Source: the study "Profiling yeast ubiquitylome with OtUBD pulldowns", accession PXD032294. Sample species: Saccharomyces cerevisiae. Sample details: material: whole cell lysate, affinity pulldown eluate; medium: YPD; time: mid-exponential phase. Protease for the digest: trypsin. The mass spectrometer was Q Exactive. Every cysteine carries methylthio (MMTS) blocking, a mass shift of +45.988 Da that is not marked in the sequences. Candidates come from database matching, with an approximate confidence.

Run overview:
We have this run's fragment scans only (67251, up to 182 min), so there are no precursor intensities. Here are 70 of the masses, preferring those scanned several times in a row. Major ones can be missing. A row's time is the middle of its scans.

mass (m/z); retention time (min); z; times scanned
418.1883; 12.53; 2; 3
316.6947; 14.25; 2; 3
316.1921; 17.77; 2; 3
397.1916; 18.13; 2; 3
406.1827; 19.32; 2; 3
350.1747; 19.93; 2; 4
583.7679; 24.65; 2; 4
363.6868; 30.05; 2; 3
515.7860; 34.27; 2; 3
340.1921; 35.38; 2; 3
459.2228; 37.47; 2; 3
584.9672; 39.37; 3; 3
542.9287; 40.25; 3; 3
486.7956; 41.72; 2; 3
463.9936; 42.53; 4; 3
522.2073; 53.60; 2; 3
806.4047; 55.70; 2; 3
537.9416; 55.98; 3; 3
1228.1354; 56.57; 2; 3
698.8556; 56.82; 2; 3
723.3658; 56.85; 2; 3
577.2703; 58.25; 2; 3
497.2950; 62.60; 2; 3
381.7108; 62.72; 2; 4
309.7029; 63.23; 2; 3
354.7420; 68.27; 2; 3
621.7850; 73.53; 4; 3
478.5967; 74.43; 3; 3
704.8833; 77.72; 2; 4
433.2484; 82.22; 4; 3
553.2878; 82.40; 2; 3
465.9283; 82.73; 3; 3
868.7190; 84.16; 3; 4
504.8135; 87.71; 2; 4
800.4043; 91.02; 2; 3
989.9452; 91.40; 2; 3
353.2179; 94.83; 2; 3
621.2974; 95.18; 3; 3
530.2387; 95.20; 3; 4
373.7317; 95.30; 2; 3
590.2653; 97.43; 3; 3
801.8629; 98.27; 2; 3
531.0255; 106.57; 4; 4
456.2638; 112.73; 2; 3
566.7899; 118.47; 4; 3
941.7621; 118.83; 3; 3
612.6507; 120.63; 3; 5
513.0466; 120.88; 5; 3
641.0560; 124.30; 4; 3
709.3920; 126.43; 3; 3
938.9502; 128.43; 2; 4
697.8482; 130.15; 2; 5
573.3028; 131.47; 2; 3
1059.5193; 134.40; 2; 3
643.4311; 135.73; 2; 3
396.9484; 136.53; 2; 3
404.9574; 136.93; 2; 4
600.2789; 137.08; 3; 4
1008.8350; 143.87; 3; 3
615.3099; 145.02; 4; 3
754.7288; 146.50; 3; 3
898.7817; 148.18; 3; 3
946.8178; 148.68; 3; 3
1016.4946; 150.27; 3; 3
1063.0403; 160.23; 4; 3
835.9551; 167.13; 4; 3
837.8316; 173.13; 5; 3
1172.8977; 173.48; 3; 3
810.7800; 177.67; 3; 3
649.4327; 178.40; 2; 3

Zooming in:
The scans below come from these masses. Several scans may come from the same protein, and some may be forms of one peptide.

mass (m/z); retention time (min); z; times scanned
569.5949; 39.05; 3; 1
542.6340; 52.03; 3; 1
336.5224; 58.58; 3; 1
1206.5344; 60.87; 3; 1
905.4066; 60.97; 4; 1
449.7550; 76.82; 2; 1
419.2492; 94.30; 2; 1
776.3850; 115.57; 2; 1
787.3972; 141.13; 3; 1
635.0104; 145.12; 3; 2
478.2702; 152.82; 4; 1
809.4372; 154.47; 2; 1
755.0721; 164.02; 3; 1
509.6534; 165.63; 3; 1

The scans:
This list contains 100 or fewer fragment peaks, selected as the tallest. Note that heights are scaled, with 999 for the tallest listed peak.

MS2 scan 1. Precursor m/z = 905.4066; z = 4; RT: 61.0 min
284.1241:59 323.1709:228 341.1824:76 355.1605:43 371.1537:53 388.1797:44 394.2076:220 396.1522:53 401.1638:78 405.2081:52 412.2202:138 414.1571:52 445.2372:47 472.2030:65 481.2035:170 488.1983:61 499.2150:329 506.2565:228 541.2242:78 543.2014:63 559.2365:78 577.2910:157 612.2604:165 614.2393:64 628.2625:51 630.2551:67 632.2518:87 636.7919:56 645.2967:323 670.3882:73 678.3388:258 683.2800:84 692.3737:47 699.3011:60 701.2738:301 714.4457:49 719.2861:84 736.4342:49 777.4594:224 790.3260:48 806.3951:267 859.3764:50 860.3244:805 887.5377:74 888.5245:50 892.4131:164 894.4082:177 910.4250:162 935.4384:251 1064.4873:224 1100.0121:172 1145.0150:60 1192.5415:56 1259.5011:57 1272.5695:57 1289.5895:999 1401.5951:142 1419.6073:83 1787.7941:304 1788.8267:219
Candidate: ENSTEASPSTDASAAPAATAPEGSQPQEEQTATTER isolated at M+1 0.90
Source protein: UV excision repair protein RAD23 (RAD23, P32628)
Fragment assignments: 405.2081 = y3 +TER, 506.2565 = y4 +T, 577.2910 = y5 +A, 678.3388 = y6 +T, 806.3951 = y7 +Q, 935.4384 = y8 +E, 1064.4873 = y9 +E, 1192.5415 = y10 +Q, 1289.5895 = y11 +P, 645.2967 = y11++, 1787.7941 = y16, 894.4082 = y16++, 1100.0121 = y21++, 632.2518 = b6, 719.2861 = b7 +S, 1419.6073 = b15, 388.1797 = y3-NH3, 1272.5695 = y11-NH3, 636.7919 = y11-NH3++, 414.1571 = b4-H2O, 543.2014 = b5-H2O, 614.2393 = b6-H2O, 701.2738 = b7-H2O, 1259.5011 = b13-H2O, 1401.5951 = b15-H2O, 284.1241 = int(PEG), 341.1824 = int(PAAT), 355.1605 = int(PQE), 371.1537 = int(PEGS), 401.1638 = int(PSTD), 412.2202 = int(PAATA), 472.2030 = int(PSTDA), 488.1983 = int(EEQT), 499.2150 = int(PEGSQ), 559.2365 = int(PSTDAS), 612.2604 = int(PQEEQ)

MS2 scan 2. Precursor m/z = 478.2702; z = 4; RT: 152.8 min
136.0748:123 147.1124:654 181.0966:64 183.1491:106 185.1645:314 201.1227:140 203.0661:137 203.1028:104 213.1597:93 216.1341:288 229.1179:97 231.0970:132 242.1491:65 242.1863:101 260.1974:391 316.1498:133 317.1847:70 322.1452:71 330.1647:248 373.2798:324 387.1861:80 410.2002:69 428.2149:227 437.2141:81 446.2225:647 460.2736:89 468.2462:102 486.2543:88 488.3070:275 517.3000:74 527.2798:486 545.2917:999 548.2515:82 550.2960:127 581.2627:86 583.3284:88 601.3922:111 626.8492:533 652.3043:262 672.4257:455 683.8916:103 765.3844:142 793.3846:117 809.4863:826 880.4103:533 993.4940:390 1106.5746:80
Candidate: SKTEVLSDLQHAIDILK 0.99
Source protein: E3 ubiquitin-protein ligase BRE1 (BRE1, Q07457)
Fragment assignments: 147.1124 = y1 +K, 260.1974 = y2 +L, 373.2798 = y3 +I, 488.3070 = y4 +D, 601.3922 = y5 +I, 672.4257 = y6 +A, 809.4863 = y7 +H, 583.3284 = y10++ +DLQ, 626.8492 = y11++ +S, 216.1341 = b2 +SK, 317.1847 = b3 +T, 446.2225 = b4 +E, 545.2917 = b5 +V, 242.1863 = y2-H2O, 460.2736 = y8-H2O++, 517.3000 = y9-NH3++, 428.2149 = b4-H2O, 527.2798 = b5-H2O, 185.1645 = int(VL-CO), 201.1227 = int(LS), 203.0661 = int(SD), 203.1028 = int(TE-CO), 213.1597 = int(VL), 229.1179 = int(EV), 231.0970 = int(TE), 242.1491 = int(LQ), 316.1498 = int(LSD), 330.1647 = int(TEV), 437.2141 = int(HAID)

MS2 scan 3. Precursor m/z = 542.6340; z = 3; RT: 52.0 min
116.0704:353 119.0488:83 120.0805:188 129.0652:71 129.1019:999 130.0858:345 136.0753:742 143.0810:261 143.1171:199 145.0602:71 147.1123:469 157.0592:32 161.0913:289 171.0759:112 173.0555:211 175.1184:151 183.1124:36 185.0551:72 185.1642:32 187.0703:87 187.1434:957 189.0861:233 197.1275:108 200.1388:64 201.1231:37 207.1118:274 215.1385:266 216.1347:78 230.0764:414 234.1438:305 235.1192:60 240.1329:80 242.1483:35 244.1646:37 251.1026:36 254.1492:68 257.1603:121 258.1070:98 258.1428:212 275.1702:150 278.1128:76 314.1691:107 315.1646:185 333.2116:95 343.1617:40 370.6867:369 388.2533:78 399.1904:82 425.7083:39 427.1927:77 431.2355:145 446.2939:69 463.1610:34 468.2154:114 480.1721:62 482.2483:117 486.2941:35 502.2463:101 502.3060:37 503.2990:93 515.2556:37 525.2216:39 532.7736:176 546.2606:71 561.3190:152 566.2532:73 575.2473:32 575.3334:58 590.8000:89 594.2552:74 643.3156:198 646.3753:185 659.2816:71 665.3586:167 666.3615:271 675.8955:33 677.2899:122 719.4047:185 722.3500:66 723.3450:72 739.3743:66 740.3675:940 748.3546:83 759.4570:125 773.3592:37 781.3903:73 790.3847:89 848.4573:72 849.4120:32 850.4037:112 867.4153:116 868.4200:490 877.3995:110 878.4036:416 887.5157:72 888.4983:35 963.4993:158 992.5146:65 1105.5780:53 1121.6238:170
Candidate: STSTKPHQIAEIVSK 0.99
Source protein: Nucleolar pre-ribosomal-associated protein 2 (URB2, P47108)
Fragment assignments: 147.1123 = y1 +K, 234.1438 = y2 +S, 333.2116 = y3 +V, 446.2939 = y4 +I, 575.3334 = y5 +E, 646.3753 = y6 +A, 759.4570 = y7 +I, 887.5157 = y8 +Q, 1121.6238 = y10 +PH, 561.3190 = y10++, 675.8955 = y12++ +TK, 719.4047 = y13++ +S, 189.0861 = b2 +ST, 739.3743 = b7, 590.8000 = b11++, 129.1019 = y1-H2O, 130.0858 = y1-NH3, 216.1347 = y2-H2O, 215.1385 = y4-NH3++, 171.0759 = b2-H2O, 258.1070 = b3-H2O, 722.3500 = b7-NH3, 849.4120 = b8-H2O, 850.4037 = b8-NH3, 425.7083 = b8-NH3++, 482.2483 = b9-NH3++, 161.0913 = a2, 314.1691 = int(IAE)

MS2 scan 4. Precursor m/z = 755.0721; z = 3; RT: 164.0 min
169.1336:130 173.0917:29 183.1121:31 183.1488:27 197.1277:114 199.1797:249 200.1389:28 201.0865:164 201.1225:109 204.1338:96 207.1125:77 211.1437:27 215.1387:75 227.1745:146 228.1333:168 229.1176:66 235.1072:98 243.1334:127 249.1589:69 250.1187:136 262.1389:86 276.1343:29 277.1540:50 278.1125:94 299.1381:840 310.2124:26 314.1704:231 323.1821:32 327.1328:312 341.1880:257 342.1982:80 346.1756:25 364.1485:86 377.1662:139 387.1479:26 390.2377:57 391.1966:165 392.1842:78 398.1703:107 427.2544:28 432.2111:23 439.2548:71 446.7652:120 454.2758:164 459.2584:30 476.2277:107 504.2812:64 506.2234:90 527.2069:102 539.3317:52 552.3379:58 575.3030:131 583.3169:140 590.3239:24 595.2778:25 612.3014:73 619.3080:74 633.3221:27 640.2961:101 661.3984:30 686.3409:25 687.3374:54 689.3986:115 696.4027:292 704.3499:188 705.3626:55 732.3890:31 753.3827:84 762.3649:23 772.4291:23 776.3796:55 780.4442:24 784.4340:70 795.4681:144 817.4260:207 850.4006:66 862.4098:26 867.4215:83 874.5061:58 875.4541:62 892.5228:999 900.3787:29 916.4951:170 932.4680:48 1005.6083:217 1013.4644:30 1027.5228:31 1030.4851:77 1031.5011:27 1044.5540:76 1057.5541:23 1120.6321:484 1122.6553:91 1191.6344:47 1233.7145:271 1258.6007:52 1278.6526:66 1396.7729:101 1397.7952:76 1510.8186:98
Candidate: YYAELLNYIDLPVLELHGK 0.99
Source protein: ATP-dependent RNA helicase HAS1 (HAS1, Q03532)
Fragment assignments: 204.1338 = y2 +GK, 341.1880 = y3 +H, 454.2758 = y4 +L, 583.3169 = y5 +E, 696.4027 = y6 +L, 795.4681 = y7 +V, 892.5228 = y8 +P, 446.7652 = y8++, 1005.6083 = y9 +L, 1120.6321 = y10 +D, 1233.7145 = y11 +I, 1396.7729 = y12 +Y, 1510.8186 = y13 +N, 327.1328 = b2 +YY, 398.1703 = b3 +A, 527.2069 = b4 +E, 640.2961 = b5 +L, 753.3827 = b6 +L, 867.4215 = b7 +N, 1030.4851 = b8 +Y, 1258.6007 = b10 +ID, 323.1821 = y3-H2O, 874.5061 = y8-H2O, 850.4006 = b7-NH3, 1013.4644 = b8-NH3, 299.1381 = a2, 612.3014 = a5, 169.1336 = int(PV-CO), 173.0917 = int(AE-CO), 183.1488 = int(LP-CO), 197.1277 = int(PV), 199.1797 = int(LL-CO), 200.1389 = int(LN-CO), 201.0865 = int(AE), 201.1225 = int(ID-CO), 207.1125 = int(YA-CO), 211.1437 = int(LP), 215.1387 = int(EL-CO), 227.1745 = int(LL), 228.1333 = int(LN), 229.1176 = int(ID), 235.1072 = int(YA), 243.1334 = int(EL), 249.1589 = int(YI-CO), 250.1187 = int(NY-CO), 277.1540 = int(YI), 278.1125 = int(NY), 310.2124 = int(LPV), 314.1704 = int(AEL), 364.1485 = int(YAE), 391.1966 = int(LNY), 427.2544 = int(AELL), 439.2548 = int(IDLP), 504.2812 = int(LLNY), 506.2234 = int(NYID), 552.3379 = int(PVLEL), 689.3986 = int(PVLELH)

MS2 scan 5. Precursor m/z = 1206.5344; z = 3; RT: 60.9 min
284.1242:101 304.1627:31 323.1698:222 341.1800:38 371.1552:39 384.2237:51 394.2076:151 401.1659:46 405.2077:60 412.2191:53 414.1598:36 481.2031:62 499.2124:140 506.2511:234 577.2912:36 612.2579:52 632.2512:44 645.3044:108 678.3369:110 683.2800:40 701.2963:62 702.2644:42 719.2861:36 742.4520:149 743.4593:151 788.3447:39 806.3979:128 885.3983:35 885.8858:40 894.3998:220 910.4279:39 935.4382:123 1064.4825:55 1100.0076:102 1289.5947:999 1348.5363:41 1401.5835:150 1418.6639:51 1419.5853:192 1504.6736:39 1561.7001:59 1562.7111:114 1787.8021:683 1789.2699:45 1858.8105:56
Candidate: ENSTEASPSTDASAAPAATAPEGSQPQEEQTATTER 0.90
Source protein: UV excision repair protein RAD23 (RAD23, P32628)
Fragment assignments: 304.1627 = y2 +ER, 405.2077 = y3 +T, 506.2511 = y4 +T, 577.2912 = y5 +A, 678.3369 = y6 +T, 806.3979 = y7 +Q, 935.4382 = y8 +E, 1064.4825 = y9 +E, 1289.5947 = y11 +PQ, 645.3044 = y11++, 1504.6736 = y13 +SQ, 1561.7001 = y14 +G, 1787.8021 = y16 +PE, 894.3998 = y16++, 1858.8105 = y17 +A, 1100.0076 = y21++, 632.2512 = b6, 719.2861 = b7 +S, 1348.5363 = b14, 1419.5853 = b15 +A, 885.3983 = y16-H2O++, 885.8858 = y16-NH3++, 414.1598 = b4-H2O, 702.2644 = b7-NH3, 1401.5835 = b15-H2O, 284.1242 = int(PEG), 341.1800 = int(PAAT), 371.1552 = int(PEGS), 401.1659 = int(PSTD), 412.2191 = int(PAATA), 499.2124 = int(PEGSQ), 612.2579 = int(PQEEQ)

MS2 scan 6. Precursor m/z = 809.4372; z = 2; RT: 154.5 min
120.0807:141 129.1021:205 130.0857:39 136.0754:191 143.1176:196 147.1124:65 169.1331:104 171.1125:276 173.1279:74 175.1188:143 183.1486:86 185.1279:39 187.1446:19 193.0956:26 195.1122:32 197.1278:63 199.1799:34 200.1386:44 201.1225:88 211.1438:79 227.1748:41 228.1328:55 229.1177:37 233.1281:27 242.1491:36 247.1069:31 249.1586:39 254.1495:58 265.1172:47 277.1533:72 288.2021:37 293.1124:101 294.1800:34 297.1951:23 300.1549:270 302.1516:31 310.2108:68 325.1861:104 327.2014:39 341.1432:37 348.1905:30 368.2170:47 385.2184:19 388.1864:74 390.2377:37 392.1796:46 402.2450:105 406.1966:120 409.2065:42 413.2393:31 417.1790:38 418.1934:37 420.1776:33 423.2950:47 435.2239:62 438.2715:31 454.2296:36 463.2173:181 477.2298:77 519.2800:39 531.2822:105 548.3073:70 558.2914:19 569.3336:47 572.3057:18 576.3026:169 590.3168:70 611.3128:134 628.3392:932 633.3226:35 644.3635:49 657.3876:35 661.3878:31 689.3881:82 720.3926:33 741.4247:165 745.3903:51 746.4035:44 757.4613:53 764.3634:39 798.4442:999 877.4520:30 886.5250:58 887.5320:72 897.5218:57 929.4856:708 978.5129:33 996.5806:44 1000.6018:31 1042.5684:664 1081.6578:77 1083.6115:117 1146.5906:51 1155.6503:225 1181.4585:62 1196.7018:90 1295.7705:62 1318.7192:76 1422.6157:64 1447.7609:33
Candidate: AVEYLLMGIPENLR 0.99
Source protein: UV excision repair protein RAD23 (RAD23, P32628)
Fragment assignments: 175.1188 = y1 +R, 288.2021 = y2 +L, 402.2450 = y3 +N, 531.2822 = y4 +E, 628.3392 = y5 +P, 741.4247 = y6 +I, 798.4442 = y7 +G, 929.4856 = y8 +M, 1042.5684 = y9 +L, 1155.6503 = y10 +L, 1318.7192 = y11 +Y, 1447.7609 = y12 +E, 171.1125 = b2 +AV, 300.1549 = b3 +E, 463.2173 = b4 +Y, 576.3026 = b5 +L, 689.3881 = b6 +L, 877.4520 = b8 +MG, 385.2184 = y3-NH3, 611.3128 = y5-NH3, 558.2914 = b5-H2O, 143.1176 = a2, 435.2239 = a4, 548.3073 = a5, 661.3878 = a6, 183.1486 = int(IP-CO), 199.1799 = int(LL-CO), 200.1386 = int(NL-CO), 201.1225 = int(VE-CO), 211.1438 = int(IP), 227.1748 = int(LL), 228.1328 = int(NL), 229.1177 = int(VE), 249.1586 = int(YL-CO), 265.1172 = int(EY-CO), 277.1533 = int(YL), 293.1124 = int(EY), 302.1516 = int(LMG), 341.1432 = int(PEN), 388.1864 = int(EYL-H2O), 390.2377 = int(YLL), 392.1796 = int(VEY), 406.1966 = int(EYL), 454.2296 = int(IPEN), 519.2800 = int(EYLL), 136.0754 = imm(Y)

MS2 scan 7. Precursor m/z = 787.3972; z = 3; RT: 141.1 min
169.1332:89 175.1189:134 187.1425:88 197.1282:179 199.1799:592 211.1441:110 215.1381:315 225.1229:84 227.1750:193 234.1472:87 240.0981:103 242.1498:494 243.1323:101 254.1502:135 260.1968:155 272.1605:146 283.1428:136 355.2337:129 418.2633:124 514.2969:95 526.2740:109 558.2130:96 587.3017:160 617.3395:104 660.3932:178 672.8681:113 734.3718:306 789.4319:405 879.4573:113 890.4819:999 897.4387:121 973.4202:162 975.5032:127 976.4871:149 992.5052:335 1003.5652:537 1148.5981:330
Candidate: SKEELFYENSQLTEEISALK isolated at M+2 0.90
Source protein: E3 ubiquitin-protein ligase BRE1 (BRE1, Q07457)
Fragment assignments: 260.1968 = y2 +LK, 418.2633 = y4 +SA, 660.3932 = y6 +EI, 789.4319 = y7 +E, 890.4819 = y8 +T, 1003.5652 = y9 +L, 587.3017 = b5, 734.3718 = b6 +F, 897.4387 = b7 +Y, 254.1502 = int(ISA-H2O), 272.1605 = int(ISA)

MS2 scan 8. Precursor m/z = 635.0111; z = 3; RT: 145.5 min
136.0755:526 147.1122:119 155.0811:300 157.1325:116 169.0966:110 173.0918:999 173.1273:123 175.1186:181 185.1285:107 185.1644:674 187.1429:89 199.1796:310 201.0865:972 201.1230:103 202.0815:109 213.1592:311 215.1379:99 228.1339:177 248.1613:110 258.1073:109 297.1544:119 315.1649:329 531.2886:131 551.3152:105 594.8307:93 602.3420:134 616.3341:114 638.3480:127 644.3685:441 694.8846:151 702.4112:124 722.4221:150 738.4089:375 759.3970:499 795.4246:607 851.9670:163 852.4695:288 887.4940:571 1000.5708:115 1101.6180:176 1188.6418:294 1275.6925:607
Candidate: AEINSLSSTIKDLENIR 0.99
Source protein: E3 ubiquitin-protein ligase BRE1 (BRE1, Q07457)
Fragment assignments: 175.1186 = y1 +R, 531.2886 = y4 +ENI, 644.3685 = y5 +L, 759.3970 = y6 +D, 887.4940 = y7 +K, 1000.5708 = y8 +I, 1101.6180 = y9 +T, 551.3152 = y9++, 1188.6418 = y10 +S, 594.8307 = y10++, 1275.6925 = y11 +S, 638.3480 = y11++, 694.8846 = y12++ +L, 738.4089 = y13++ +S, 795.4246 = y14++ +N, 851.9670 = y15++ +I, 201.0865 = b2 +AE, 173.0918 = a2, 173.1273 = int(SL-CO), 187.1429 = int(TI-CO), 201.1230 = int(SL), 202.0815 = int(NS), 215.1379 = int(TI), 228.1339 = int(IN), 297.1544 = int(INS-H2O), 315.1649 = int(INS), 852.4695 = y15++ 13C

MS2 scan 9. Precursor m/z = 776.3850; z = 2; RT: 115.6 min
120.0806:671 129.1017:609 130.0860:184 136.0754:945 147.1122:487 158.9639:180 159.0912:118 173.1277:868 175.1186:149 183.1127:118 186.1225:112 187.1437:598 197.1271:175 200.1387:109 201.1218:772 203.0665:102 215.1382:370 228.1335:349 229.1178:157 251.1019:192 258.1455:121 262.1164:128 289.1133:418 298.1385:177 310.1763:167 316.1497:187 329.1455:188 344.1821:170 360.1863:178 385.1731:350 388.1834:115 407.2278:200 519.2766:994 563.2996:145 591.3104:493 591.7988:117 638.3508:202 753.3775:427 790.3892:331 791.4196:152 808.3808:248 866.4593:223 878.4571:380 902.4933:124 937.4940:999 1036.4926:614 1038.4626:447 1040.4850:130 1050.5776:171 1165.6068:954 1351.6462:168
Candidate: SLDSLVEMNSSLEK 0.85; else other 0.15
Source protein: E3 ubiquitin-protein ligase BRE1 (BRE1, Q07457)
Fragment assignments: 147.1122 = y1 +K, 563.2996 = y5, 808.3808 = y7 +MN, 1036.4926 = y9 +VE, 1351.6462 = y12 +DSL, 201.1218 = b2 +SL, 316.1497 = b3 +D, 129.1017 = y1-H2O, 130.0860 = y1-NH3, 258.1455 = y2-H2O, 183.1127 = b2-H2O, 298.1385 = b3-H2O, 385.1731 = b4-H2O, 173.1277 = a2, 289.1133 = int(NSS)

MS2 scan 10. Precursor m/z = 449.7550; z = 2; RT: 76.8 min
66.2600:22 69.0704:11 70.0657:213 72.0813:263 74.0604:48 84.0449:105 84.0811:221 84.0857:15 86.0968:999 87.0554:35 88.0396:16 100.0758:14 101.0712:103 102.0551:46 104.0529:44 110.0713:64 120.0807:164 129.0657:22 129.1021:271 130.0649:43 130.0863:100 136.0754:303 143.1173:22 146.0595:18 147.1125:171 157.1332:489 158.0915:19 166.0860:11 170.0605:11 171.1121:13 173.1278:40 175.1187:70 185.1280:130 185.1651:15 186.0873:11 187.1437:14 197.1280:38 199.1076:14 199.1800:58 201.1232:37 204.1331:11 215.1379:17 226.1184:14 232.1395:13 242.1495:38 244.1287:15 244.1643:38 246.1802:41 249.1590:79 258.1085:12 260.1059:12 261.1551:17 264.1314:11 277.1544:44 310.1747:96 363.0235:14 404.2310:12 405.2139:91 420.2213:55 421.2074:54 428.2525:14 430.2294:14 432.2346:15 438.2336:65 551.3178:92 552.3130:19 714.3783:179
Candidate: ALYLQYK 0.99
Source protein: Nucleolar pre-ribosomal-associated protein 2 (URB2, P47108)
Fragment assignments: 147.1125 = y1 +K, 310.1747 = y2 +Y, 438.2336 = y3 +Q, 551.3178 = y4 +L, 714.3783 = y5 +Y, 185.1280 = b2 +AL, 129.1021 = y1-H2O, 130.0863 = y1-NH3, 420.2213 = y3-H2O, 421.2074 = y3-NH3, 157.1332 = a2, 242.1495 = int(LQ), 249.1590 = int(LY-CO), 277.1544 = int(LY), 405.2139 = int(YLQ), 84.0449 = imm(Q-NH3), 84.0811 = imm(K-NH3), 86.0968 = imm(L/I), 101.0712 = imm(Q), 136.0754 = imm(Y)

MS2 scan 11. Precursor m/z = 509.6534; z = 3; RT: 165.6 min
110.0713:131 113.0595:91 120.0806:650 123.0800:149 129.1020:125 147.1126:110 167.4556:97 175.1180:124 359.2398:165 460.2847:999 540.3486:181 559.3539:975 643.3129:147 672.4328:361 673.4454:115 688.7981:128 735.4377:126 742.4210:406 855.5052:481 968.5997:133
Candidate: KLANIMALIVTLAR 0.99
Source protein: E3 ubiquitin-protein ligase BRE1 (BRE1, Q07457)
Fragment assignments: 175.1180 = y1 +R, 359.2398 = y3 +LA, 460.2847 = y4 +T, 559.3539 = y5 +V, 672.4328 = y6 +I, 540.3486 = b5, 742.4210 = b7 +MA, 855.5052 = b8 +L, 968.5997 = b9 +I

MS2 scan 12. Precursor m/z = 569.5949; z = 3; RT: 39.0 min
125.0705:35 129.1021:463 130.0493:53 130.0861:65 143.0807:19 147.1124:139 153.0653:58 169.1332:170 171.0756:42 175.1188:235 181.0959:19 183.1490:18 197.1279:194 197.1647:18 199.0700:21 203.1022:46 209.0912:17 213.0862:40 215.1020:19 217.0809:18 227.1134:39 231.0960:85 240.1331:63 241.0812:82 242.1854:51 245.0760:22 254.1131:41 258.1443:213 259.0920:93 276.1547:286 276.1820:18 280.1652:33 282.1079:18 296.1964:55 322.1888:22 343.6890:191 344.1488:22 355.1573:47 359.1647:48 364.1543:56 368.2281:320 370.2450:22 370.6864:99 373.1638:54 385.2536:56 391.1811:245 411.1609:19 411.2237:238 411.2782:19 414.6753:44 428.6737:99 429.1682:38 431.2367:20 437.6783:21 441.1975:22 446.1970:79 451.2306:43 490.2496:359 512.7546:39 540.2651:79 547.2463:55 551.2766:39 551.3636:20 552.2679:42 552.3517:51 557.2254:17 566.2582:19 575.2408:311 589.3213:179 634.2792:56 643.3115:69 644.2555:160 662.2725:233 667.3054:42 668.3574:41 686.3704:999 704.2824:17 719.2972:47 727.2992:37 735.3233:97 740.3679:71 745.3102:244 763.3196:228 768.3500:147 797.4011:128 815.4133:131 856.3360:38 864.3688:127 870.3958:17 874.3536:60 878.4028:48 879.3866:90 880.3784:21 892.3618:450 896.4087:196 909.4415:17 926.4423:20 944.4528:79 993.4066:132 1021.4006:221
Candidate: SRDSESTEEPVVDEK 0.99
Source protein: ATP-dependent RNA helicase HAS1 (HAS1, Q03532)
Fragment assignments: 147.1124 = y1 +K, 276.1547 = y2 +E, 391.1811 = y3 +D, 490.2496 = y4 +V, 589.3213 = y5 +V, 686.3704 = y6 +P, 343.6890 = y6++, 815.4133 = y7 +E, 944.4528 = y8 +E, 359.1647 = b3 +SRD, 446.1970 = b4 +S, 575.2408 = b5 +E, 662.2725 = b6 +S, 763.3196 = b7 +T, 892.3618 = b8 +E, 1021.4006 = b9 +E, 129.1021 = y1-H2O, 130.0861 = y1-NH3, 258.1443 = y2-H2O, 668.3574 = y6-H2O, 797.4011 = y7-H2O, 926.4423 = y8-H2O, 227.1134 = b2-NH3, 429.1682 = b4-NH3, 557.2254 = b5-H2O, 644.2555 = b6-H2O, 745.3102 = b7-H2O, 874.3536 = b8-H2O, 437.6783 = b8-H2O++, 547.2463 = a5, 634.2792 = a6, 735.3233 = a7, 864.3688 = a8, 993.4066 = a9, 169.1332 = int(PV-CO), 197.1279 = int(PV), 199.0700 = int(SE-H2O), 203.1022 = int(TE-CO), 213.0862 = int(TE-H2O), 215.1020 = int(VD), 217.0809 = int(SE), 231.0960 = int(TE), 241.0812 = int(EE-H2O), 245.0760 = int(DE), 259.0920 = int(EE), 296.1964 = int(PVV), 411.2237 = int(PVVD), 540.2651 = int(PVVDE)

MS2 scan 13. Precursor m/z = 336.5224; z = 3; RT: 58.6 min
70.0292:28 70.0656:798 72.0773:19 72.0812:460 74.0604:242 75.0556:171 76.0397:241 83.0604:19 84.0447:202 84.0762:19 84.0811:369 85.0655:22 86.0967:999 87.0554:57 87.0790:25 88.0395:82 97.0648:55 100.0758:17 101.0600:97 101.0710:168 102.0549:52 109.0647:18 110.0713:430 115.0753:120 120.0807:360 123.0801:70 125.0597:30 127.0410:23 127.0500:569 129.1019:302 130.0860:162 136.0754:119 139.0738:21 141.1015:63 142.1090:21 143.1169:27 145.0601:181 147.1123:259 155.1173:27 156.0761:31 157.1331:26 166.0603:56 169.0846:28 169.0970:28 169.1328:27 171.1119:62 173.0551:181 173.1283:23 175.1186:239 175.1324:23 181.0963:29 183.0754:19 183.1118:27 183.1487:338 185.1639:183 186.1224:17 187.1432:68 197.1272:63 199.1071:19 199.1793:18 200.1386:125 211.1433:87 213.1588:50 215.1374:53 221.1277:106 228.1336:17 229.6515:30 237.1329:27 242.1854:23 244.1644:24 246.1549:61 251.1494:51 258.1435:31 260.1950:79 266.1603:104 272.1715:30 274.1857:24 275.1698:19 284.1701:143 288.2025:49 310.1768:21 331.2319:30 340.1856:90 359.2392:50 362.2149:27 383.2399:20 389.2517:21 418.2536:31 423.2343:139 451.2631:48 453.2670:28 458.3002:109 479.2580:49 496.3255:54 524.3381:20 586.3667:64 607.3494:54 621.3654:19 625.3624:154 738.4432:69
Candidate: GDPIEIVHK 0.99
Source protein: DnaJ homolog 1, mitochondrial (MDJ1, P35191)
Fragment assignments: 147.1123 = y1 +K, 74.0604 = y1++, 284.1701 = y2 +H, 383.2399 = y3 +V, 496.3255 = y4 +I, 625.3624 = y5 +E, 738.4432 = y6 +I, 418.2536 = y7++ +P, 173.0551 = b2 +GD, 129.1019 = y1-H2O, 130.0860 = y1-NH3, 266.1603 = y2-H2O, 607.3494 = y5-H2O, 145.0601 = a2, 340.1856 = int(PIE), 453.2670 = int(PIEI), 479.2580 = int(EIVH), 70.0656 = imm(P), 72.0812 = imm(V), 84.0447 = imm(E-H2O), 84.0811 = imm(K-NH3), 86.0967 = imm(L/I), 88.0395 = imm(D), 102.0549 = imm(E), 110.0713 = imm(H)

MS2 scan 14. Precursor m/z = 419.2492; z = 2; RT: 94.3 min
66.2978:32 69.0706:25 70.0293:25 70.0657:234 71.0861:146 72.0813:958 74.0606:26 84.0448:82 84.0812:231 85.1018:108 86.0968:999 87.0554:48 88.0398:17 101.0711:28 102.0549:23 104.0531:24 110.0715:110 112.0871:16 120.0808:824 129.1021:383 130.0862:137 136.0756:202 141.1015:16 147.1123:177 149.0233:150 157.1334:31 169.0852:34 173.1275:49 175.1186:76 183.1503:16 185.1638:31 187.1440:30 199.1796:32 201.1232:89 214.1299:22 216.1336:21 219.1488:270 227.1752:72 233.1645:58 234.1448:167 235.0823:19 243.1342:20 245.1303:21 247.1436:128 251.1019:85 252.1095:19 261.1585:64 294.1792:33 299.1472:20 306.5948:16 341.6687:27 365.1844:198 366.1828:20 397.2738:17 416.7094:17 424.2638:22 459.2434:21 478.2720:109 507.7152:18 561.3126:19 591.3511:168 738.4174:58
Candidate: VFIIMSK 0.99
Source protein: Nucleolar pre-ribosomal-associated protein 2 (URB2, P47108)
Fragment assignments: 147.1123 = y1 +K, 234.1448 = y2 +S, 365.1844 = y3 +M, 478.2720 = y4 +I, 591.3511 = y5 +I, 738.4174 = y6 +F, 247.1436 = b2 +VF, 129.1021 = y1-H2O, 130.0862 = y1-NH3, 216.1336 = y2-H2O, 219.1488 = a2, 199.1796 = int(II-CO), 227.1752 = int(II), 233.1645 = int(FI-CO), 245.1303 = int(IM), 261.1585 = int(FI), 72.0813 = imm(V), 84.0812 = imm(K-NH3), 86.0968 = imm(L/I), 104.0531 = imm(M), 120.0808 = imm(F)

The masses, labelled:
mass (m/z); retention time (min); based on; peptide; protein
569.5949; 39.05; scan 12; SRDSESTEEPVVDEK; HAS1
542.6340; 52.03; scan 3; STSTKPHQIAEIVSK; URB2
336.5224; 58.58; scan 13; GDPIEIVHK; MDJ1
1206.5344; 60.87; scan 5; ENSTEASPSTDASAAPAATAPEGSQPQEEQTATTER; RAD23
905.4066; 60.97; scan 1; ENSTEASPSTDASAAPAATAPEGSQPQEEQTATTER isolated at M+1; RAD23
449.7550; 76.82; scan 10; ALYLQYK; URB2
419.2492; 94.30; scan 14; VFIIMSK; URB2
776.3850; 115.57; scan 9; SLDSLVEMNSSLEK; BRE1
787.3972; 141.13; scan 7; SKEELFYENSQLTEEISALK isolated at M+2; BRE1
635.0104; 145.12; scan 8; AEINSLSSTIKDLENIR; BRE1
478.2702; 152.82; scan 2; SKTEVLSDLQHAIDILK; BRE1
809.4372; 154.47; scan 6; AVEYLLMGIPENLR; RAD23
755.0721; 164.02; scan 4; YYAELLNYIDLPVLELHGK; HAS1
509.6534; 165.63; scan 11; KLANIMALIVTLAR; BRE1

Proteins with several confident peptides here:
- Scans 1, 5 and 6: 2 peptides of UV excision repair protein RAD23 (RAD23, P32628). These scans cover residues 98-133 and 179-192 of its 398 residues.
- Scans 2, 7, 8, 9 and 11: 5 peptides of E3 ubiquitin-protein ligase BRE1 (BRE1, Q07457). These scans cover residues 65-78, 149-168, 265-281, 366-379 and 403-419 of its 700 residues.
- Scans 3, 10 and 14: 3 peptides of Nucleolar pre-ribosomal-associated protein 2 (URB2, P47108). These scans cover residues 23-37, 923-929 and 1160-1166 of its 1174 residues.
- Scans 4 and 12: 2 peptides of ATP-dependent RNA helicase HAS1 (HAS1, Q03532). These scans cover residues 9-23 and 304-322 of its 505 residues.